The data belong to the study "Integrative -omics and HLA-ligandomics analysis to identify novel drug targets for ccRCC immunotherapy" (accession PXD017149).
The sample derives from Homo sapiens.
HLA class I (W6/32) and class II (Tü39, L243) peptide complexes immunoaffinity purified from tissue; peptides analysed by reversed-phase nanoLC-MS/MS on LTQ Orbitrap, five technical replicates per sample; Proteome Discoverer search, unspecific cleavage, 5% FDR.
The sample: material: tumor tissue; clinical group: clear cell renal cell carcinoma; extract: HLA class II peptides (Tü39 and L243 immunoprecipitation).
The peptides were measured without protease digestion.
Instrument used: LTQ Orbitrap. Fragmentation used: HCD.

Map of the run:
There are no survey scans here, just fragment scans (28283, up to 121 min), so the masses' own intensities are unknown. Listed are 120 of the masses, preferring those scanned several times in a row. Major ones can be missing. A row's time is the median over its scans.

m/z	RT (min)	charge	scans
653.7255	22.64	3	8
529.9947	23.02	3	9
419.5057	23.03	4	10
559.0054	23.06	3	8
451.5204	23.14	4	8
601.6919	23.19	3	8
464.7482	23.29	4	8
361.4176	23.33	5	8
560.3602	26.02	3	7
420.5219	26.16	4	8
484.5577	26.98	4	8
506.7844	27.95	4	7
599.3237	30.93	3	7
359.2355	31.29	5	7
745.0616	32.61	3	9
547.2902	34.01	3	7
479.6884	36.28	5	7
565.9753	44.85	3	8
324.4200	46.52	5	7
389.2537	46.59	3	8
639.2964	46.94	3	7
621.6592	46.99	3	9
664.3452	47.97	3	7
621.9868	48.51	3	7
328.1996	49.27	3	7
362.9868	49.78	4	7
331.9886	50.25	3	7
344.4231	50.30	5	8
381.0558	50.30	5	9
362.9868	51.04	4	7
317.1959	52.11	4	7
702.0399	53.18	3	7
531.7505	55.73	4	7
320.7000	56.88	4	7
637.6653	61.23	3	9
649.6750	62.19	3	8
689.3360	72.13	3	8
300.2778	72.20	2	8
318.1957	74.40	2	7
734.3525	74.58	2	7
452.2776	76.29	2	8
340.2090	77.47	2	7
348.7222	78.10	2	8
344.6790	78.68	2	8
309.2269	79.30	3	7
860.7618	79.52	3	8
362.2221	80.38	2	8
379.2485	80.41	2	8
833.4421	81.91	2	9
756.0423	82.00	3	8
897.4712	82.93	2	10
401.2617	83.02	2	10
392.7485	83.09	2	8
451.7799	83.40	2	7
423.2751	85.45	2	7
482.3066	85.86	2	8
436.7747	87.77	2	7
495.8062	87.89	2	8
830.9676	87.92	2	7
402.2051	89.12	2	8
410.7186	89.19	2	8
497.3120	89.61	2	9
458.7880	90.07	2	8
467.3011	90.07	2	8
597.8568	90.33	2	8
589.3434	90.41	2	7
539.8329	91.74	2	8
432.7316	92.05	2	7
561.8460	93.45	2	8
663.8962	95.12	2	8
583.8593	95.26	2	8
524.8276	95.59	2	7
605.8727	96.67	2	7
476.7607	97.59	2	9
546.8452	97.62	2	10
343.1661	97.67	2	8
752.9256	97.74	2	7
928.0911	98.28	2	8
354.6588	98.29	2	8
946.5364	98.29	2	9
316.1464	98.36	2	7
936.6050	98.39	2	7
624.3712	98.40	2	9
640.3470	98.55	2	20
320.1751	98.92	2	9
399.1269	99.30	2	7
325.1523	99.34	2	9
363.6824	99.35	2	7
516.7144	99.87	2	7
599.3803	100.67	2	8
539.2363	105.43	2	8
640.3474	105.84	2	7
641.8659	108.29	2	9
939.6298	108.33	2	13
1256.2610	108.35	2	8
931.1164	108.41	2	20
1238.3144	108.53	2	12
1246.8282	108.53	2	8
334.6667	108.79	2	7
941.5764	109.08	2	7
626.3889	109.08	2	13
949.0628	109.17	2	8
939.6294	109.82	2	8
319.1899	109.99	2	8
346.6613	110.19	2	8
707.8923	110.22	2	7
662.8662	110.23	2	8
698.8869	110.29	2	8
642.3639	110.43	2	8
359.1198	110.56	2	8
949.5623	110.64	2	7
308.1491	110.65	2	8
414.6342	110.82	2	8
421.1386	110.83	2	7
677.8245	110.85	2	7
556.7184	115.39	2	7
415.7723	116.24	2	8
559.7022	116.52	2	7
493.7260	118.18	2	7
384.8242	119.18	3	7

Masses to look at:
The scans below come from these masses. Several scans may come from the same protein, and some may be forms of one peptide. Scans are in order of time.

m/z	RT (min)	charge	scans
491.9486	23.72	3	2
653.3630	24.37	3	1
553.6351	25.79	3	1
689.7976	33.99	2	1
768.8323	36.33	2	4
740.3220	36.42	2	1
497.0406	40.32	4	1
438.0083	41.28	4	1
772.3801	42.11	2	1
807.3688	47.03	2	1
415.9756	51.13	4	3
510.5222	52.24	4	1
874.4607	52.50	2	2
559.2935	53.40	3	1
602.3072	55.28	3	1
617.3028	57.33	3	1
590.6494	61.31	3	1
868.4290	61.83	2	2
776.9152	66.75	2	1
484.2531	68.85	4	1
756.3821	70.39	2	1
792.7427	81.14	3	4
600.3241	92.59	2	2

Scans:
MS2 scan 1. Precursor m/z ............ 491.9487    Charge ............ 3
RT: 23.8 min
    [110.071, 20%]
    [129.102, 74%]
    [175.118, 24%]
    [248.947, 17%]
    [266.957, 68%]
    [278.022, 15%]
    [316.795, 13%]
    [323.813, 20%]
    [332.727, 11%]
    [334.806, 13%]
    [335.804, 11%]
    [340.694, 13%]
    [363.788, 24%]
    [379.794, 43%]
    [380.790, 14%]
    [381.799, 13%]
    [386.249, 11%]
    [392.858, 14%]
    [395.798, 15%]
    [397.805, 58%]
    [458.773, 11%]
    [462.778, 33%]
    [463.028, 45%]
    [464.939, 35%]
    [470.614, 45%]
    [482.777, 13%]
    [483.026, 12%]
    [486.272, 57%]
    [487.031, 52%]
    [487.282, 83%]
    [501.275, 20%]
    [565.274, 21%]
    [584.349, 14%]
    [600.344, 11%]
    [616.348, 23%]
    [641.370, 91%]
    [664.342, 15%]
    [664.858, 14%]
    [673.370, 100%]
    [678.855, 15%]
Labelled peaks: 175.12 [y1 +R], 565.27 [y4 +DM(ox)K], 664.34 [y5 +V], 616.35 [y10++], 673.37 [y11++ +N], 386.25 [y3-CH4SO], 501.28 [y4-CH4SO], 600.34 [y5-CH4SO], 584.35 [y10-CH4SO++], 641.37 [y11-CH4SO++], 664.86 [y11-NH3++], 340.69 [b6-NH3++], 470.61 [prec-CH4SO+++], 486.27 [prec-NH3+++]
Plausible peptides:
- KNVRAQLVDM(ox)KR (good, 90%)

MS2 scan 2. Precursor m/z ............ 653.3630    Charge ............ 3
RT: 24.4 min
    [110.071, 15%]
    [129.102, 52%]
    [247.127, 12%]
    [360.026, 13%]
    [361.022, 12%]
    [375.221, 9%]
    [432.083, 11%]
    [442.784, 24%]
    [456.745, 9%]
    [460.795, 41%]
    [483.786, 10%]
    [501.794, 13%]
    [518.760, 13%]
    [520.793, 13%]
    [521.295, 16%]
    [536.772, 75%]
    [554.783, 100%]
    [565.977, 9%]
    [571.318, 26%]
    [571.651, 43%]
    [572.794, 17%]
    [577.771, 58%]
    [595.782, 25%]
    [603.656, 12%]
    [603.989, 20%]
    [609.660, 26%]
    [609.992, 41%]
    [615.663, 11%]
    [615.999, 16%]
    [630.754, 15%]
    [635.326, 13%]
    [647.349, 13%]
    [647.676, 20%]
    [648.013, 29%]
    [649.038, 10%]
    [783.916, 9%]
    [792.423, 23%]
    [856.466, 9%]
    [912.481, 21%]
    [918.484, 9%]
Labelled peaks: 247.13 [y2 +DL], 375.22 [y3 +K], 918.48 [y8], 615.66 [y16+++], 912.48 [b8], 456.75 [b8++], 520.79 [b9++ +K], 635.33 [b11++ +ND], 792.42 [b14++ +KSV], 856.47 [b15++ +K], 572.79 [y10-NH3++], 783.92 [b14-NH3++], 647.35 [prec-H2O+++], 647.68 [prec-NH3+++], 521.30 [b9++ M+1], 616.00 [y16+++ M+1], 648.01 [prec-NH3+++ M+1]
Plausible peptides:
- LRQKAEADKNDKSVKDL (good, 90%)

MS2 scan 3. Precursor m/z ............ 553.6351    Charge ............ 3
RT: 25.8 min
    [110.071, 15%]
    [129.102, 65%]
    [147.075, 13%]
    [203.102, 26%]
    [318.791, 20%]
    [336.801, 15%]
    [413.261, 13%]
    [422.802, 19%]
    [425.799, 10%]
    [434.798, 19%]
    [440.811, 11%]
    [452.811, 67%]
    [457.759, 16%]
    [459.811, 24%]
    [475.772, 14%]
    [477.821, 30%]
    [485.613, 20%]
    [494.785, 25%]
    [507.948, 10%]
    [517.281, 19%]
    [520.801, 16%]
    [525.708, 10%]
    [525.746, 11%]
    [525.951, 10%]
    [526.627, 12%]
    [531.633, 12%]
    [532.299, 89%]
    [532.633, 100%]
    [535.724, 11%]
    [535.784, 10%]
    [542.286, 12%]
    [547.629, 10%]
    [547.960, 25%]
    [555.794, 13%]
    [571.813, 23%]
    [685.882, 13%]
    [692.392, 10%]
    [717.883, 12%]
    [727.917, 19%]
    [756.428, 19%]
Labelled peaks: 147.08 [y2 +GA], 727.92 [y13++], 485.61 [y13+++], 756.43 [y14++ +G], 692.39 [b12++], 532.30 [prec-CH4SO+++], 547.63 [prec-H2O+++], 547.96 [prec-NH3+++], 532.63 [prec-CH4SO+++ M+1]
Plausible peptides:
- M(ox)GPLKKDRIAKEEGA (good, 90%)

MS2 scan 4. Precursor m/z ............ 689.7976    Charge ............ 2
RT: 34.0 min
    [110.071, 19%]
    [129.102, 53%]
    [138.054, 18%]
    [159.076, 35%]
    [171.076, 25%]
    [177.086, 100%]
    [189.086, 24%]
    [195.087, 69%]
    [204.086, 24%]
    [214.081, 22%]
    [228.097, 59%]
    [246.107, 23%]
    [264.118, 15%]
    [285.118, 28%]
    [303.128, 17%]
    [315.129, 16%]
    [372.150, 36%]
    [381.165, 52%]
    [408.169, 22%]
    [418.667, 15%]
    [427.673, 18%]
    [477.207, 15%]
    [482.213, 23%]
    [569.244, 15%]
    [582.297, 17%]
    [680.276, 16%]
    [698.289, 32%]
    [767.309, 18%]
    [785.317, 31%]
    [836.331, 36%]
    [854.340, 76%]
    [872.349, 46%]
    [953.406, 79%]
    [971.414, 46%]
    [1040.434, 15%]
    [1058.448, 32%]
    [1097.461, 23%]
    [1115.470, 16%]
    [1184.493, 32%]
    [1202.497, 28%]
Labelled peaks: 177.09 [y2 +TG], 264.12 [y3 +S], 408.17 [y5 +SG], 1184.49 [y12], 195.09 [b2 +GH], 381.17 [b3 +W], 482.21 [b4 +T], 569.24 [b5 +S], 698.29 [b6 +E], 785.32 [b7 +S], 872.35 [b8 +S], 971.41 [b9 +V], 1058.45 [b10 +S], 1115.47 [b11 +G], 1202.50 [b12 +S], 159.08 [y2-H2O], 246.11 [y3-H2O], 303.13 [y4-H2O], 680.28 [b6-H2O], 767.31 [b7-H2O], 854.34 [b8-H2O], 427.67 [b8-H2O++], 953.41 [b9-H2O], 477.21 [b9-H2O++], 1040.43 [b10-H2O], 1097.46 [b11-H2O], 171.08 [int. TS-H2O], 189.09 [int. TS], 110.07 [H immonium]
Plausible peptides:
- GHWTSESSVSGSTG (firm, 99%)

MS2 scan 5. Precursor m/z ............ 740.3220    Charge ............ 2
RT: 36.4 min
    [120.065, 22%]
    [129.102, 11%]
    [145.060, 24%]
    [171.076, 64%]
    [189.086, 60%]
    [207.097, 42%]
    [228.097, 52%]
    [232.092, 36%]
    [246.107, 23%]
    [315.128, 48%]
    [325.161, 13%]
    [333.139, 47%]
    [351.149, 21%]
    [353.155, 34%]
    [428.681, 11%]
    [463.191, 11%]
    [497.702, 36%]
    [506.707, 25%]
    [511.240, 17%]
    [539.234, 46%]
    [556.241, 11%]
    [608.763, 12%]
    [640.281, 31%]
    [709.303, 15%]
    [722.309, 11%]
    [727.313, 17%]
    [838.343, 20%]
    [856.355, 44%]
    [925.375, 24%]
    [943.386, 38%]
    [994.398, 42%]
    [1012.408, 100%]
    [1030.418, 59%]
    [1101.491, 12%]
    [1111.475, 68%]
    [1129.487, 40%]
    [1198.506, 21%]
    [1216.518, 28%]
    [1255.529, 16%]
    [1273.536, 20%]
Labelled peaks: 120.07 [y1 +T], 207.10 [y2 +S], 351.15 [y4 +SG], 353.16 [b4], 539.23 [b5 +W], 640.28 [b6 +T], 727.31 [b7 +S], 856.36 [b8 +E], 428.68 [b8++], 943.39 [b9 +S], 1030.42 [b10 +S], 1129.49 [b11 +V], 1216.52 [b12 +S], 608.76 [b12++], 1273.54 [b13 +G], 189.09 [y2-H2O], 246.11 [y3-H2O], 333.14 [y4-H2O], 709.30 [b7-H2O], 838.34 [b8-H2O], 925.38 [b9-H2O], 463.19 [b9-H2O++], 1012.41 [b10-H2O], 506.71 [b10-H2O++], 1111.48 [b11-H2O], 556.24 [b11-H2O++], 1198.51 [b12-H2O], 1255.53 [b13-H2O], 325.16 [a4], 511.24 [a5], 1101.49 [a11], 145.06 [int. SG], 232.09 [int. SGS]
Plausible peptides:
- SAGHWTSESSVSGST (firm, 99%)

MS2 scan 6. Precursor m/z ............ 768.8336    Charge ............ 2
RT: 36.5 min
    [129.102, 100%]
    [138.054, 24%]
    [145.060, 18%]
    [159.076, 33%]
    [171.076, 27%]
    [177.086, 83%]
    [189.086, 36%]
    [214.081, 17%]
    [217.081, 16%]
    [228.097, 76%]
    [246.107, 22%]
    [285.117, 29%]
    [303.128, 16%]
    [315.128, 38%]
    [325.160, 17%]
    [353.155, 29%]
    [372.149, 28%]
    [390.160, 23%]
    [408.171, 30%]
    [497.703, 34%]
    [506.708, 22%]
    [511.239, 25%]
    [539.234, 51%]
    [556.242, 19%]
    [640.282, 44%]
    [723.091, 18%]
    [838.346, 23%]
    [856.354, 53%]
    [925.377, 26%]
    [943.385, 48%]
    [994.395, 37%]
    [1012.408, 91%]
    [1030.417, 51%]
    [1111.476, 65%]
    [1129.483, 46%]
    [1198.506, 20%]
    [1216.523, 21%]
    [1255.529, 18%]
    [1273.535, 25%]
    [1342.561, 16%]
Against scan 5, the neutral mass is about 57.02 Da heavier. Shared peaks include that scan's b5, b6, b8, b9, b10, b11, b12 and b13. Shifted by that mass: that scan's y1 to 177.09 (y2 here), y4 to 408.17 (y5 here).
Labelled peaks: 177.09 [y2 +TG], 408.17 [y5 +SGS], 159.08 [b2 +SA], 353.16 [b4 +GH], 539.23 [b5 +W], 640.28 [b6 +T], 856.35 [b8 +SE], 943.39 [b9 +S], 1030.42 [b10 +S], 1129.48 [b11 +V], 1216.52 [b12 +S], 1273.54 [b13 +G], 246.11 [y3-H2O], 303.13 [y4-H2O], 390.16 [y5-H2O], 838.35 [b8-H2O], 925.38 [b9-H2O], 1012.41 [b10-H2O], 506.71 [b10-H2O++], 1111.48 [b11-H2O], 556.24 [b11-H2O++], 1198.51 [b12-H2O], 1255.53 [b13-H2O], 1342.56 [b14-H2O], 325.16 [a4], 511.24 [a5], 145.06 [int. SG], 171.08 [int. TS-H2O], 189.09 [int. TS], 217.08 [int. SE]
Plausible peptides:
- SAGHWTSESSVSGSTG (firm, 99%)

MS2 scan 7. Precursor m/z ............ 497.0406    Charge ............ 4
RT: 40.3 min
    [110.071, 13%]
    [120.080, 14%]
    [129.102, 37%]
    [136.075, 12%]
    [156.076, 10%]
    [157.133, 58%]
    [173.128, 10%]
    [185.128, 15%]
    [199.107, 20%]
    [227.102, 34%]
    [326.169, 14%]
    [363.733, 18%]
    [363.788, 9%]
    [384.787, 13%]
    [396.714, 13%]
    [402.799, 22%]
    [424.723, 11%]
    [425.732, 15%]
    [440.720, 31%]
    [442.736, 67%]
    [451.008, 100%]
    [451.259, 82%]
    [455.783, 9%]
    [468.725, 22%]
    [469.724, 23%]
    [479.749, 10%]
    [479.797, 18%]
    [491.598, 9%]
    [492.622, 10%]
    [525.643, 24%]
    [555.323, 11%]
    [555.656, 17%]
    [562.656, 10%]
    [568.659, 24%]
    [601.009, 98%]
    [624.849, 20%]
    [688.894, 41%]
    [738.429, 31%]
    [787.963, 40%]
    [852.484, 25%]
Labelled peaks: 156.08 [y1 +H], 624.85 [y10++], 688.89 [y11++ +K], 738.43 [y12++ +V], 492.62 [y12+++], 787.96 [y13++ +V], 525.64 [y13+++], 852.48 [y14++ +E], 568.66 [y14+++], 601.01 [y15+++ +P], 451.01 [y15++++], 185.13 [b2 +AL], 157.13 [a2], 326.17 [int. PEV], 110.07 [H immonium], 451.26 [y15++++ M+1]
Plausible peptides:
- ALPEVVKSQRPLQRQVH (good, 90%)

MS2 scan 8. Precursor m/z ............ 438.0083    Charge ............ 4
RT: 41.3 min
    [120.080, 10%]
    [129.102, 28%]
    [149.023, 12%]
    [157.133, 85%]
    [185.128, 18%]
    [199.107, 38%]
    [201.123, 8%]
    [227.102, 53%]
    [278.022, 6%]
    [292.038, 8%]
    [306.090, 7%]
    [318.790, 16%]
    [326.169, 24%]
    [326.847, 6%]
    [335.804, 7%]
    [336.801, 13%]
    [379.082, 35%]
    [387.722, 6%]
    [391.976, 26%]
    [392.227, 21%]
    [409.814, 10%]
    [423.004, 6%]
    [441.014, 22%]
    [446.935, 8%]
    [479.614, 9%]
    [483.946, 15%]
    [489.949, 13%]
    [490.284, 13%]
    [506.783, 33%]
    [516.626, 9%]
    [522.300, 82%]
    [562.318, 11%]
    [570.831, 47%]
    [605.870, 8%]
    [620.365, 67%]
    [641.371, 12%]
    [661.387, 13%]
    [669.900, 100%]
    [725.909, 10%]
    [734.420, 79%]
Against scan 7, the neutral mass is about 236.13 Da lighter. The peaks in common include that scan's b2. Moved by the same mass, divided by the ion's charge: that scan's y10++ to 506.78 (y8++ here), y11++ to 570.83 (y9++ here), y12++ to 620.37 (y10++ here), y13++ to 669.90 (y11++ here), y13+++ to 446.94 (y11+++ here).
Labelled peaks: 641.37 [y5], 506.78 [y8++ +SQR], 570.83 [y9++ +K], 620.37 [y10++ +V], 669.90 [y11++ +V], 446.94 [y11+++], 734.42 [y12++ +E], 489.95 [y12+++], 522.30 [y13+++ +P], 391.98 [y13++++], 185.13 [b2 +AL], 562.32 [y9-NH3++], 661.39 [y11-NH3++], 725.91 [y12-NH3++], 157.13 [a2], 199.11 [int. PE-CO], 227.10 [int. PE], 326.17 [int. PEV], 392.23 [y13++++ M+1], 490.28 [y12+++ M+1]
Plausible peptides:
- ALPEVVKSQRPLQRQ (firm, 99%)

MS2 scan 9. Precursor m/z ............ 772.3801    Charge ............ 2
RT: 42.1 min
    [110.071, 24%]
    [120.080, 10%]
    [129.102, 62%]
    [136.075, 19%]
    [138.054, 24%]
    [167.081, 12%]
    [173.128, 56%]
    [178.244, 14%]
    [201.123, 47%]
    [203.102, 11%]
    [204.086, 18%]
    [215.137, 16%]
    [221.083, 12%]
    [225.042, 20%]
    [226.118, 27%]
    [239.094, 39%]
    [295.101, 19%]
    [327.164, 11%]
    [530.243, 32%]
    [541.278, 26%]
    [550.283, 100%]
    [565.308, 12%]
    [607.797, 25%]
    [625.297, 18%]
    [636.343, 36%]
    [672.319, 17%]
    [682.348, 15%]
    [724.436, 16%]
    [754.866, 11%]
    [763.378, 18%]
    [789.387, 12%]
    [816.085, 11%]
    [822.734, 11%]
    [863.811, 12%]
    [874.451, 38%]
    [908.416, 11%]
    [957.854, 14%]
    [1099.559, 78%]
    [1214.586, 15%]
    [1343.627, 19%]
Labelled peaks: 565.31 [y4], 636.34 [y5 +A], 874.45 [y7 +TH], 1099.56 [y9 +PQ], 550.28 [y9++], 1214.59 [y10 +D], 607.80 [y10++], 1343.63 [y11 +E], 672.32 [y11++], 201.12 [b2 +SL], 908.42 [b8], 625.30 [b11++ +ANR], 541.28 [y9-H2O++], 173.13 [a2], 226.12 [int. PQ], 327.16 [int. PQT], 110.07 [H immonium], 136.08 [Y immonium]
Plausible peptides:
- SLEDPQTHANRIY (firm, 99%)

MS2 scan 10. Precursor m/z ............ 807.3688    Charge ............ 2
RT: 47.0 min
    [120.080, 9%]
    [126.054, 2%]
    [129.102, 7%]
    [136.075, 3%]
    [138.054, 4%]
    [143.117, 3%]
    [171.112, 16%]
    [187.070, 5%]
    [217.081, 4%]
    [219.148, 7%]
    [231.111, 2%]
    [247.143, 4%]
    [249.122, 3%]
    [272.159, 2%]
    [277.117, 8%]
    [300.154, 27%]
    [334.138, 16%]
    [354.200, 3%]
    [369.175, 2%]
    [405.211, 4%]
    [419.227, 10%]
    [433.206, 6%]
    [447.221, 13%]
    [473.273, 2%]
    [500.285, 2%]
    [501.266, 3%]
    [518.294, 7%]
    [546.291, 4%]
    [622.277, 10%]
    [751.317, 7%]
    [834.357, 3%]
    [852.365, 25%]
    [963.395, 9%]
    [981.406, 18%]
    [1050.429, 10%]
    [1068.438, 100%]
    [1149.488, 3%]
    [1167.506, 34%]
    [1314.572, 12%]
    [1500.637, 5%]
Labelled peaks: 622.28 [y6], 751.32 [y7 +E], 852.37 [y8 +T], 981.41 [y9 +E], 1068.44 [y10 +S], 1167.51 [y11 +V], 1314.57 [y12 +F], 1500.64 [y14 +GE], 171.11 [b2 +LG], 300.15 [b3 +E], 447.22 [b4 +F], 546.29 [b5 +V], 217.08 [y2-H2O], 834.36 [y8-H2O], 963.40 [y9-H2O], 1050.43 [y10-H2O], 1149.49 [y11-H2O], 143.12 [a2], 272.16 [a3], 419.23 [a4], 518.29 [a5], 187.07 [int. GE], 219.15 [int. FV-CO], 247.14 [int. FV], 249.12 [int. EF-CO], 277.12 [int. EF], 334.14 [int. GEF], 433.21 [int. GEFV], 120.08 [F immonium]
Plausible peptides:
- LGEFVSETESRGSES (firm, 99%)

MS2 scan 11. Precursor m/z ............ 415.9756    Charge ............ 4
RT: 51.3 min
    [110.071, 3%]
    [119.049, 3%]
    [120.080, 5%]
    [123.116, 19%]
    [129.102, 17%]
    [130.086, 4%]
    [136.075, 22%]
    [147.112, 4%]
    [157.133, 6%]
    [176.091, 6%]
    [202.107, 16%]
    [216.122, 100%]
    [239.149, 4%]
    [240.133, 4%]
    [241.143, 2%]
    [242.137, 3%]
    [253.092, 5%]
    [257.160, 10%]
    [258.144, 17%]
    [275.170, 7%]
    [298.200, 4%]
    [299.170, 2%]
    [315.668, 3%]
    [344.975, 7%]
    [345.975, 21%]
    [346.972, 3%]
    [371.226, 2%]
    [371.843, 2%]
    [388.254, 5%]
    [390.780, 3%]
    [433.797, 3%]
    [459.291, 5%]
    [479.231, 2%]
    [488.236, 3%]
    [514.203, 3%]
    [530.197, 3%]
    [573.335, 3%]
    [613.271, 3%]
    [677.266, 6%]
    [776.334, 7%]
Labelled peaks: 147.11 [y1 +K], 275.17 [y2 +Q], 388.25 [y3 +I], 459.29 [y4 +A], 573.34 [y5 +N], 530.20 [b4], 677.27 [b5 +F], 776.33 [b6 +V], 488.24 [b8++ +KA], 129.10 [y1-H2O], 130.09 [y1-NH3], 257.16 [y2-H2O], 258.14 [y2-NH3], 371.23 [y3-NH3], 479.23 [b8-H2O++], 299.17 [int. AIN], 514.20 [int. DHNF], 110.07 [H immonium], 120.08 [F immonium], 136.08 [Y immonium]
Plausible peptides:
- YDHNFVKAINAIQK (firm, 99%)

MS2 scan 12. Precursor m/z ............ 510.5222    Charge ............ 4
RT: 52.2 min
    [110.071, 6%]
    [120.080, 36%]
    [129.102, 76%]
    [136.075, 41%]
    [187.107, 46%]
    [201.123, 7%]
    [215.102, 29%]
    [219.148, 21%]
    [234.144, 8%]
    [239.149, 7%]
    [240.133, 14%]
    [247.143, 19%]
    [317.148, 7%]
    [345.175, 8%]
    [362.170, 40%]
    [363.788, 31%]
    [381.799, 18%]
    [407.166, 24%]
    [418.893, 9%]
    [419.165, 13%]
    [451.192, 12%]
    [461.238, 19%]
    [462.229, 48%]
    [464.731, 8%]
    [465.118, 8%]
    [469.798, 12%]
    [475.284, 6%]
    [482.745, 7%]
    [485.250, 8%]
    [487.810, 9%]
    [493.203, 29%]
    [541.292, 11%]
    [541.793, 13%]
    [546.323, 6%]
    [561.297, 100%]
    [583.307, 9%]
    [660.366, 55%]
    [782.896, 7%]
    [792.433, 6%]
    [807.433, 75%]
Labelled peaks: 234.14 [y2 +KS], 475.28 [y4 +IQ], 546.32 [y5 +A], 660.37 [y6 +N], 583.31 [y15+++], 782.90 [b13++], 345.18 [y3-NH3], 110.07 [H immonium], 120.08 [F immonium], 136.08 [Y immonium]
Plausible peptides:
- YKYDHNFVKAINAIQKS (good, 90%)

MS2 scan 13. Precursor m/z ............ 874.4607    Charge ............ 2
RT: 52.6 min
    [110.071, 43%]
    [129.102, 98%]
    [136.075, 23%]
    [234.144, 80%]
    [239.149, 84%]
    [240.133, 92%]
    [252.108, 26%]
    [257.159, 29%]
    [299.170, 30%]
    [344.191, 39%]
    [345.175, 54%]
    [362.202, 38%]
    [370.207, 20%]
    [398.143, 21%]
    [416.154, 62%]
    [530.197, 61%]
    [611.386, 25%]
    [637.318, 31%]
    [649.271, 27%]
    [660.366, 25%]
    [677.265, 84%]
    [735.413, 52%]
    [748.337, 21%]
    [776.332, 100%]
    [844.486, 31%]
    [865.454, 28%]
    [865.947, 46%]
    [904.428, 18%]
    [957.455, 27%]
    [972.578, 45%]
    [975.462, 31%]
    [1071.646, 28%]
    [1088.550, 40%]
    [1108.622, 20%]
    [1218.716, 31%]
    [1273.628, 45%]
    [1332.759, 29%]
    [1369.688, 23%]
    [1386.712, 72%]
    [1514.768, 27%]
Compared with scan 11, the neutral mass is about 87.03 Da heavier. Recurring here: that scan's b4, b5 and b6. Moved by the same mass: that scan's y1 to 234.14 (y2 here), y2 to 362.20 (y3 here), y5 to 660.37 (y6 here).
Labelled peaks: 234.14 [y2 +KS], 362.20 [y3 +Q], 660.37 [y6 +NAI], 844.49 [y8 +AI], 972.58 [y9 +K], 1071.65 [y10 +V], 1218.72 [y11 +F], 1332.76 [y12 +N], 735.41 [y13++ +H], 416.15 [b3 +YDH], 530.20 [b4 +N], 677.27 [b5 +F], 776.33 [b6 +V], 904.43 [b7 +K], 975.46 [b8 +A], 1088.55 [b9 +I], 1273.63 [b11 +NA], 637.32 [b11++], 1386.71 [b12 +I], 1514.77 [b13 +Q], 344.19 [y3-H2O], 345.18 [y3-NH3], 398.14 [b3-H2O], 957.46 [b8-H2O], 1369.69 [b12-NH3], 649.27 [a5], 748.34 [a6], 865.45 [prec-H2O++], 865.95 [prec-NH3++], 252.11 [int. HN], 257.16 [int. QK], 299.17 [int. AIN], 370.21 [int. AINA], 110.07 [H immonium], 136.08 [Y immonium]
Plausible peptides:
- YDHNFVKAINAIQKS (firm, 99%)

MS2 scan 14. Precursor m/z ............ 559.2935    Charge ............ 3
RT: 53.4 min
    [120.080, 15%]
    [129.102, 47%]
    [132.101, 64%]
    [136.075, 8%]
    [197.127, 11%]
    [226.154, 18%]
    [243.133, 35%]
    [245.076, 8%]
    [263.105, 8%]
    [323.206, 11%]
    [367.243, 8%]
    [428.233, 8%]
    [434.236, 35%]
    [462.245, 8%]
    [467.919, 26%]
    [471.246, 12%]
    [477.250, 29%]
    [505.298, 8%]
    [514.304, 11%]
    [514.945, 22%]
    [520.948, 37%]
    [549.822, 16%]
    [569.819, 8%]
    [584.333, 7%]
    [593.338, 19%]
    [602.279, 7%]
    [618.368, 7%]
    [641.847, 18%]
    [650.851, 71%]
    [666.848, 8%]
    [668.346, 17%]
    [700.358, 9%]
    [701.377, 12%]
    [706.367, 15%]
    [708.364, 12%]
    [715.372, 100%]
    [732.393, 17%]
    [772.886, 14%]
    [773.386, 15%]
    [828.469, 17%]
Labelled peaks: 132.10 [y1 +L], 668.35 [y12++], 732.39 [y13++ +K], 520.95 [y14+++ +P], 773.39 [b6], 650.85 [b12++], 708.36 [b13++ +D], 772.89 [b14++ +E], 243.13 [y2-H2O], 641.85 [b12-H2O++], 226.15 [int. PK], 245.08 [int. DE], 120.08 [F immonium]
Plausible peptides:
- DPKFREAVKAASDEL (good, 90%)

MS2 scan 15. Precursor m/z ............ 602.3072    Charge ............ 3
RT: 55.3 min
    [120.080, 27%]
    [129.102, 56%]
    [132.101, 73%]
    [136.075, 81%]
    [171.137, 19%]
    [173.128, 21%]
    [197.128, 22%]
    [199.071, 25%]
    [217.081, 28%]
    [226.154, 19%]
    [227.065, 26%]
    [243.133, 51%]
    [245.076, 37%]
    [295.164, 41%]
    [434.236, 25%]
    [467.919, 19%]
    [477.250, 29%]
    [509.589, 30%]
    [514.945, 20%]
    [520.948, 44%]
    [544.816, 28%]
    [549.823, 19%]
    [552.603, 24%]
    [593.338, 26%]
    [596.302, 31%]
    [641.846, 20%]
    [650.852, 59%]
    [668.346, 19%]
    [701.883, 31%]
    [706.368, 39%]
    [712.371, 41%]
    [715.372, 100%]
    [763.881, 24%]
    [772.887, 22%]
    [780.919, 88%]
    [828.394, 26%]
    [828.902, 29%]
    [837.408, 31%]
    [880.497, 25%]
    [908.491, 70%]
Compared with scan 14, the neutral mass is about 129.04 Da heavier. Recurring here: that scan's y1, y12++ and y14+++. Moved by the same mass, divided by the ion's charge: that scan's b12++ to 715.37 (b13++ here), b13++ to 772.89 (b14++ here), b14++ to 837.41 (b15++ here).
Labelled peaks: 132.10 [y1 +L], 668.35 [y12++], 780.92 [y14++ +PK], 520.95 [y14+++], 245.08 [b2 +ED], 715.37 [b13++], 772.89 [b14++ +D], 837.41 [b15++ +E], 243.13 [y2-H2O], 227.07 [b2-H2O], 706.37 [b13-H2O++], 763.88 [b14-H2O++], 828.39 [b15-H2O++], 217.08 [a2], 596.30 [prec-H2O+++], 226.15 [int. PK], 120.08 [F immonium], 828.90 [b15-H2O++ M+1]
Plausible peptides:
- EDPKFREAVKAASDEL (good, 90%)

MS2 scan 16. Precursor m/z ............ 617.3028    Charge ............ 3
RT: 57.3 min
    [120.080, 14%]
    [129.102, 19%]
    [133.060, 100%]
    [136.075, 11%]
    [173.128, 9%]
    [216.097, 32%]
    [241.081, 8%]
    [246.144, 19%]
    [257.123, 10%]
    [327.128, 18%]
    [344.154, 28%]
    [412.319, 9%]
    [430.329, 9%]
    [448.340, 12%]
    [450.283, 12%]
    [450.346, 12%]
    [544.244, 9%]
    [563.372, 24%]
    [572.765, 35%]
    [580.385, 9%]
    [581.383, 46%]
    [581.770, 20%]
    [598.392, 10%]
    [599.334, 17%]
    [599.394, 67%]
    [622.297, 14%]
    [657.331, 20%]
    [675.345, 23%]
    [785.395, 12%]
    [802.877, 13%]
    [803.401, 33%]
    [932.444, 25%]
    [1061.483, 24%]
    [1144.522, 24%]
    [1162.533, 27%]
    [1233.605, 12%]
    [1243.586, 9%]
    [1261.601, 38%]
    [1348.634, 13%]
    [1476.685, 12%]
Labelled peaks: 133.06 [y1 +N], 246.14 [y2 +I], 675.35 [b5], 803.40 [b6 +Q], 932.44 [b7 +E], 1061.48 [b8 +E], 1162.53 [b9 +T], 581.77 [b9++], 1261.60 [b10 +V], 1348.63 [b11 +S], 1476.69 [b12 +Q], 802.88 [b13++ +Q], 241.08 [b2-H2O], 544.24 [b4-H2O], 657.33 [b5-H2O], 785.40 [b6-H2O], 1144.52 [b9-H2O], 572.77 [b9-H2O++], 1243.59 [b10-H2O], 622.30 [b10-H2O++], 1233.61 [a10], 216.10 [int. SQ], 257.12 [int. QQ], 344.15 [int. SQQ], 120.08 [F immonium]
Plausible peptides:
- EERFLQEETVSQQIN (firm, 99%)

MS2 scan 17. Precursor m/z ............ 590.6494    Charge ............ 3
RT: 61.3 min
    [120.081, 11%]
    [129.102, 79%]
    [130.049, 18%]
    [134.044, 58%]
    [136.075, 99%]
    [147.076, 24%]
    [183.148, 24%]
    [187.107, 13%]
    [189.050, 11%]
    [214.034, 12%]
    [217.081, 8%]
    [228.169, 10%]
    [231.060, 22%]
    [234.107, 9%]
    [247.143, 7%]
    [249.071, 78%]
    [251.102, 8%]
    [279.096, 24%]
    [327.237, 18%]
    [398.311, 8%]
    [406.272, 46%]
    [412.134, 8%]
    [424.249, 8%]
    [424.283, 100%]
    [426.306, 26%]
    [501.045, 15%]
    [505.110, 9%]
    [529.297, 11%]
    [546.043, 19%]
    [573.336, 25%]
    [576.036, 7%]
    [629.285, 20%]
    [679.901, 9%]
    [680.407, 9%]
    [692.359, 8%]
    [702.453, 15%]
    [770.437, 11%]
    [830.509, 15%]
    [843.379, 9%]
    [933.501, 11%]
Labelled peaks: 134.04 [y1 +D], 249.07 [y2 +D], 412.13 [y3 +Y], 228.17 [b2 +KV], 327.24 [b3 +V], 426.31 [b4 +V], 702.45 [b6 +YL], 830.51 [b7 +Q], 679.90 [b12++], 231.06 [y2-H2O], 398.31 [a4], 136.08 [Y immonium], 680.41 [b12++ M+1]
Plausible peptides:
- KVVVYLQKLDTAYDD (firm, 99%)

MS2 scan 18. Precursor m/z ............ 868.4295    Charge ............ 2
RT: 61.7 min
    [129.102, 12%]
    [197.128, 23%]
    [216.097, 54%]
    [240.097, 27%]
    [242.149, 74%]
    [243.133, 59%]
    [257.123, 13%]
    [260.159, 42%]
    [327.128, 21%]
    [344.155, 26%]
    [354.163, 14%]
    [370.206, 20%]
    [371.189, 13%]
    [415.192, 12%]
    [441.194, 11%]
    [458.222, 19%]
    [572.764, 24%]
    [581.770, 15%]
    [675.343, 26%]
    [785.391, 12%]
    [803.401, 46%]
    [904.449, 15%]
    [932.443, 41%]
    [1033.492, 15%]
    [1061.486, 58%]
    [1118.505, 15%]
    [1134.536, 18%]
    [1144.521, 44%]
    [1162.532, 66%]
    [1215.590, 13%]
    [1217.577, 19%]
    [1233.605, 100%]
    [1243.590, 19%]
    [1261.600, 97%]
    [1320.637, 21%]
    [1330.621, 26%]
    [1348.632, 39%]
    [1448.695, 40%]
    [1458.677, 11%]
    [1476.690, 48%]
Compared with scan 16, this peptide measures about 114.04 Da lighter. Shared peaks include that scan's b6, b7, b8, b9, b9++, b10, b11 and b12.
Labelled peaks: 260.16 [y2 +QI], 415.19 [b3 +EER], 675.34 [b5 +FL], 803.40 [b6 +Q], 932.44 [b7 +E], 1061.49 [b8 +E], 1162.53 [b9 +T], 581.77 [b9++], 1261.60 [b10 +V], 1348.63 [b11 +S], 1476.69 [b12 +Q], 242.15 [y2-H2O], 243.13 [y2-NH3], 370.21 [y3-H2O], 371.19 [y3-NH3], 458.22 [y4-NH3], 785.39 [b6-H2O], 1144.52 [b9-H2O], 572.76 [b9-H2O++], 1243.59 [b10-H2O], 1330.62 [b11-H2O], 1458.68 [b12-H2O], 904.45 [a7], 1033.49 [a8], 1134.54 [a9], 1233.61 [a10], 1320.64 [a11], 1448.70 [a12], 216.10 [int. SQ], 257.12 [int. QQ], 344.16 [int. SQQ]
Plausible peptides:
- EERFLQEETVSQQI (firm, 99%)

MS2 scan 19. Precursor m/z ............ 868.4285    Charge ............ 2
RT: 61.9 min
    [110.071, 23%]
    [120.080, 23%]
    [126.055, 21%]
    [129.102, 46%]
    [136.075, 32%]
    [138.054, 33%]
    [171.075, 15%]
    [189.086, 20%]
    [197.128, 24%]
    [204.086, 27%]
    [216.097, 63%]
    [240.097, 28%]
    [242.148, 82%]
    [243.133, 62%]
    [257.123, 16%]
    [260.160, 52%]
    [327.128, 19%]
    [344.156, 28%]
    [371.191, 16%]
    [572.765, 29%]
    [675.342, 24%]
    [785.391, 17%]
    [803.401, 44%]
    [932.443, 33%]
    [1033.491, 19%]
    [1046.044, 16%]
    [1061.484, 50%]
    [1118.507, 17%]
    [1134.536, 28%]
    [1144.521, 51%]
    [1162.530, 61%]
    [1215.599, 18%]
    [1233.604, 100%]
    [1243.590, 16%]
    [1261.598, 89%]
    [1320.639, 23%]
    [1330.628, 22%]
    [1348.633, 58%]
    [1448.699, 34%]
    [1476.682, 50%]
Same precursor as scan 18 and at about the same time. Shared peaks include that scan's b6, b7, b8, b9, b10, b11, b12 and y2.
Labelled peaks: 260.16 [y2 +QI], 675.34 [b5], 803.40 [b6 +Q], 932.44 [b7 +E], 1061.48 [b8 +E], 1162.53 [b9 +T], 1261.60 [b10 +V], 1348.63 [b11 +S], 1476.68 [b12 +Q], 242.15 [y2-H2O], 243.13 [y2-NH3], 371.19 [y3-NH3], 785.39 [b6-H2O], 1144.52 [b9-H2O], 572.77 [b9-H2O++], 1243.59 [b10-H2O], 1330.63 [b11-H2O], 1033.49 [a8], 1134.54 [a9], 1233.60 [a10], 1320.64 [a11], 1448.70 [a12], 216.10 [int. SQ], 257.12 [int. QQ], 344.16 [int. SQQ], 120.08 [F immonium]
Plausible peptides:
- EERFLQEETVSQQI (firm, 99%)

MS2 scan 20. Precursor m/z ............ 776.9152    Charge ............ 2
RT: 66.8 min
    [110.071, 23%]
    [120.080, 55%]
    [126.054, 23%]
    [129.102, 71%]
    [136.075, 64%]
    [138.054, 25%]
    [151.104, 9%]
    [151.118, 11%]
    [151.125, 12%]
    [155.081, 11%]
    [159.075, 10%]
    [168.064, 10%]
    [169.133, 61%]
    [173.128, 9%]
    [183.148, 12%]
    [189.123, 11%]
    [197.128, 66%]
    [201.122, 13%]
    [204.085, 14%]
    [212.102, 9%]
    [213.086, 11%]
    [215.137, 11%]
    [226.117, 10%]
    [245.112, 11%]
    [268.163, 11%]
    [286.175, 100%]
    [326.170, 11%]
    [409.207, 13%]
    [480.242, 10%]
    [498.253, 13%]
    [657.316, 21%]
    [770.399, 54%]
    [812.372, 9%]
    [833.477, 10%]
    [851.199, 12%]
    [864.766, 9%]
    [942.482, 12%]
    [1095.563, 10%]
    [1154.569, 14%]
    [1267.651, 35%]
Labelled peaks: 189.12 [y2 +VA], 286.18 [y3 +P], 657.32 [b7], 770.40 [b8 +I], 1095.56 [b11 +PDL], 1267.65 [b13 +TA], 268.16 [y3-H2O], 159.08 [a2], 326.17 [int. IPD], 498.25 [int. PDLTA]
Plausible peptides:
- GEVDGKAIPDLTAPVA (good, 90%)

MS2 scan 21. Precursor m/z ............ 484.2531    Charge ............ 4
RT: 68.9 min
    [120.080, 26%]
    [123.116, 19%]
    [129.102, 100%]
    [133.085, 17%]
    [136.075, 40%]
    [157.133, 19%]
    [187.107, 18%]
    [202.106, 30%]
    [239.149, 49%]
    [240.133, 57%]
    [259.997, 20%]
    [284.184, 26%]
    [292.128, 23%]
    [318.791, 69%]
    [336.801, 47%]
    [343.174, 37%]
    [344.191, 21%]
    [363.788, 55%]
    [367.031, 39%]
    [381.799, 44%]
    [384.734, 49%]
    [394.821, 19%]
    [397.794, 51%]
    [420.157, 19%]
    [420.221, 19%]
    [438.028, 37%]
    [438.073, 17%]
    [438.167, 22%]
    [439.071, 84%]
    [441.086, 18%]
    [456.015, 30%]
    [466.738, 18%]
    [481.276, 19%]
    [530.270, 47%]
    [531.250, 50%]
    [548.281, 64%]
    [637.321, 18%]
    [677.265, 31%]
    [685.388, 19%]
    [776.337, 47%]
Against scan 13, the neutral mass is about 186.08 Da heavier. Recurring here: scan 13's b5, b6 and b11++. Shifted by that mass: that scan's y2 to 420.22 (y3 here), y3 to 548.28 (y4 here).
Labelled peaks: 292.13 [y2 +SW], 420.22 [y3 +K], 548.28 [y4 +Q], 677.27 [b5], 776.34 [b6 +V], 637.32 [b11++], 530.27 [y4-H2O], 531.25 [y4-NH3], 344.19 [int. QKS], 120.08 [F immonium], 136.08 [Y immonium]
Plausible peptides:
- YDHNFVKAINAIQKSW (good, 90%)

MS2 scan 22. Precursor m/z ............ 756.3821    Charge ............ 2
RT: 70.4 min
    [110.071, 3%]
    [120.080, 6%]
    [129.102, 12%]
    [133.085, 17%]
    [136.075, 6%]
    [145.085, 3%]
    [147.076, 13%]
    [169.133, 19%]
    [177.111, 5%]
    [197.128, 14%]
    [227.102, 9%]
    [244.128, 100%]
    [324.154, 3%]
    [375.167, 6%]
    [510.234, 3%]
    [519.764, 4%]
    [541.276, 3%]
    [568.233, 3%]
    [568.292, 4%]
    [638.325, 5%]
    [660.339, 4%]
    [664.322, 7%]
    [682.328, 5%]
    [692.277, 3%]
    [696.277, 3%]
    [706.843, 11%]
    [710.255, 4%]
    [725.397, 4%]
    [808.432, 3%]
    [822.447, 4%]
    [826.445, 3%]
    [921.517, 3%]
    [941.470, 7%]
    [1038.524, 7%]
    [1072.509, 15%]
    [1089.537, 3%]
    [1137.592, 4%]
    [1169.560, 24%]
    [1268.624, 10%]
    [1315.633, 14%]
Labelled peaks: 147.08 [y1 +Q], 244.13 [y2 +P], 375.17 [y3 +M], 1089.54 [y9], 1315.63 [y11 +PE], 706.84 [y12++ +P], 197.13 [b2 +VP], 808.43 [b7], 921.52 [b8 +L], 1137.59 [b10 +TD], 1268.62 [b11 +M], 227.10 [y2-NH3], 1072.51 [y9-NH3], 169.13 [a2], 324.15 [int. PPE], 510.23 [int. PPEW], 541.28 [int. PEWK], 638.33 [int. PPEWK], 725.40 [int. PEWKAL]
Plausible peptides:
- VPPEWKALTDMPQ (firm, 99%)

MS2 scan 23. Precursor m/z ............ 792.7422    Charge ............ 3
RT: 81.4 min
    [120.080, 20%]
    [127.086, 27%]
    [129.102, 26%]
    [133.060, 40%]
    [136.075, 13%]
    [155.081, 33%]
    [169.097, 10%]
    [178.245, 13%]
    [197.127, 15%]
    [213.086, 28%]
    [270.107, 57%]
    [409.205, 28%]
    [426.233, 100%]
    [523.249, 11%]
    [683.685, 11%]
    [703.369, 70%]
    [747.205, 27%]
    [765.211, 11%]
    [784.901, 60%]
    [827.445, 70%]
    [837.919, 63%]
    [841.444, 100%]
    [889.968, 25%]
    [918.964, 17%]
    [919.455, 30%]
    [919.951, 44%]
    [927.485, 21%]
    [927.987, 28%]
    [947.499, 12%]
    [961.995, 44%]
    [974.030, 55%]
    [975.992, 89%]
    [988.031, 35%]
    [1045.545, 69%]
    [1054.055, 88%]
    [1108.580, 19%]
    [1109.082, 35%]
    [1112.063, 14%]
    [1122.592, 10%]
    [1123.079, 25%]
Labelled peaks: 133.06 [y1 +N], 426.23 [y4 +PPV], 927.49 [y15++], 1054.06 [y18++ +PGV], 155.08 [b2 +GP], 270.11 [b3 +D], 523.25 [b6 +PGV], 837.92 [b15++], 919.46 [b16++ +Y], 975.99 [b17++ +I], 409.21 [y4-NH3], 918.96 [y15-NH3++], 1045.55 [y18-NH3++], 127.09 [a2], 169.10 [int. PA], 197.13 [int. VP], 213.09 [int. PD], 120.08 [F immonium], 136.08 [Y immonium], 919.95 [b16++ M+1], 927.99 [y15++ M+1]
Plausible peptides:
- GPDPGVPAYRFVRFDYIPPVN (good, 90%)

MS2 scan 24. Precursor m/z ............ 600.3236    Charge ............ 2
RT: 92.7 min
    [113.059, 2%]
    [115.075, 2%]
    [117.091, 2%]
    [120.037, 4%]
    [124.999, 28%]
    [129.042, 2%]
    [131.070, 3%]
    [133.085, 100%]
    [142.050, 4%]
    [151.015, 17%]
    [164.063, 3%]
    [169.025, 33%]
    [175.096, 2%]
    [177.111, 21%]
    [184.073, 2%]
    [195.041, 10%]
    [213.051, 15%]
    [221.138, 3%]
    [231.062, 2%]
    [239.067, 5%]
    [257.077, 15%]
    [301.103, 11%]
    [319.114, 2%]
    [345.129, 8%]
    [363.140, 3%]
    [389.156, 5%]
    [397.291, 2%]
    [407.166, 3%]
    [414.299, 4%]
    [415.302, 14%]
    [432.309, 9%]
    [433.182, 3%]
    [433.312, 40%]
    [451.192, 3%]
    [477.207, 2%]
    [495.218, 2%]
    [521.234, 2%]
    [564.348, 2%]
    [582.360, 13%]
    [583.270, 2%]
Labelled peaks: none
Plausible peptides: not identified

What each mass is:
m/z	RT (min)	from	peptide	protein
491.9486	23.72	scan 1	KNVRAQLVDM(ox)KR	FGA
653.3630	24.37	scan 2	LRQKAEADKNDKSVKDL	HSP90AA1
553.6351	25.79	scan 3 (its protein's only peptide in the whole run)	M(ox)GPLKKDRIAKEEGA	RPL3 (rests on one peptide)
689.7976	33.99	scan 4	GHWTSESSVSGSTG	FGA
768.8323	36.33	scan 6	SAGHWTSESSVSGSTG	FGA
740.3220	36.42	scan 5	SAGHWTSESSVSGST	FGA
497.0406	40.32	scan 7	ALPEVVKSQRPLQRQVH	OLFML2B
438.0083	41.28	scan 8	ALPEVVKSQRPLQRQ	OLFML2B
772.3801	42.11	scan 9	SLEDPQTHANRIY	HSP90AA1
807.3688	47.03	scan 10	LGEFVSETESRGSES	FGA
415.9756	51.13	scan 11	YDHNFVKAINAIQK	CTSC
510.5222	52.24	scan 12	YKYDHNFVKAINAIQKS	CTSC
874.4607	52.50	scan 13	YDHNFVKAINAIQKS	CTSC
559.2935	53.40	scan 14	DPKFREAVKAASDEL	VCL
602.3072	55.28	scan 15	EDPKFREAVKAASDEL	VCL
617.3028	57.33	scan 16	EERFLQEETVSQQIN	OLFML2B
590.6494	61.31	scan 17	KVVVYLQKLDTAYDD	CTSC
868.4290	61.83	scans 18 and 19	EERFLQEETVSQQI	OLFML2B
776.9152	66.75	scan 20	GEVDGKAIPDLTAPVA	VCL
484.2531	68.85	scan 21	YDHNFVKAINAIQKSW	CTSC
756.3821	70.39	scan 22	VPPEWKALTDMPQ	FGA
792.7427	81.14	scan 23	GPDPGVPAYRFVRFDYIPPVN	THBS2
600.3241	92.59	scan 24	unknown	-

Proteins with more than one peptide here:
- Scans 1, 4, 5, 6, 10 and 22: 6 peptides of Fibrinogen alpha chain (FGA, P02671). These scans cover residues 157-168, 244-256, 369-384 and 537-551 of its 866 residues.
- Scans 2 and 9: 2 peptides of Heat shock protein HSP 90-alpha (HSP90AA1, P07900). These scans cover residues 646-662 and 677-689 of its 732 residues.
- Scans 7, 8, 16, 18 and 19: 4 peptides of Olfactomedin-like protein 2B (OLFML2B, Q68BL8). These scans cover residues 243-257 and 268-284 of its 750 residues.
- Scans 11, 12, 13, 17 and 21: 5 peptides of Dipeptidyl peptidase 1 (CTSC, P53634). These scans cover residues 63-77 and 168-185 of its 463 residues.
- Scans 14, 15 and 20: 3 peptides of Vinculin (VCL, P18206). These scans cover residues 30-45 and 775-790 of its 1134 residues.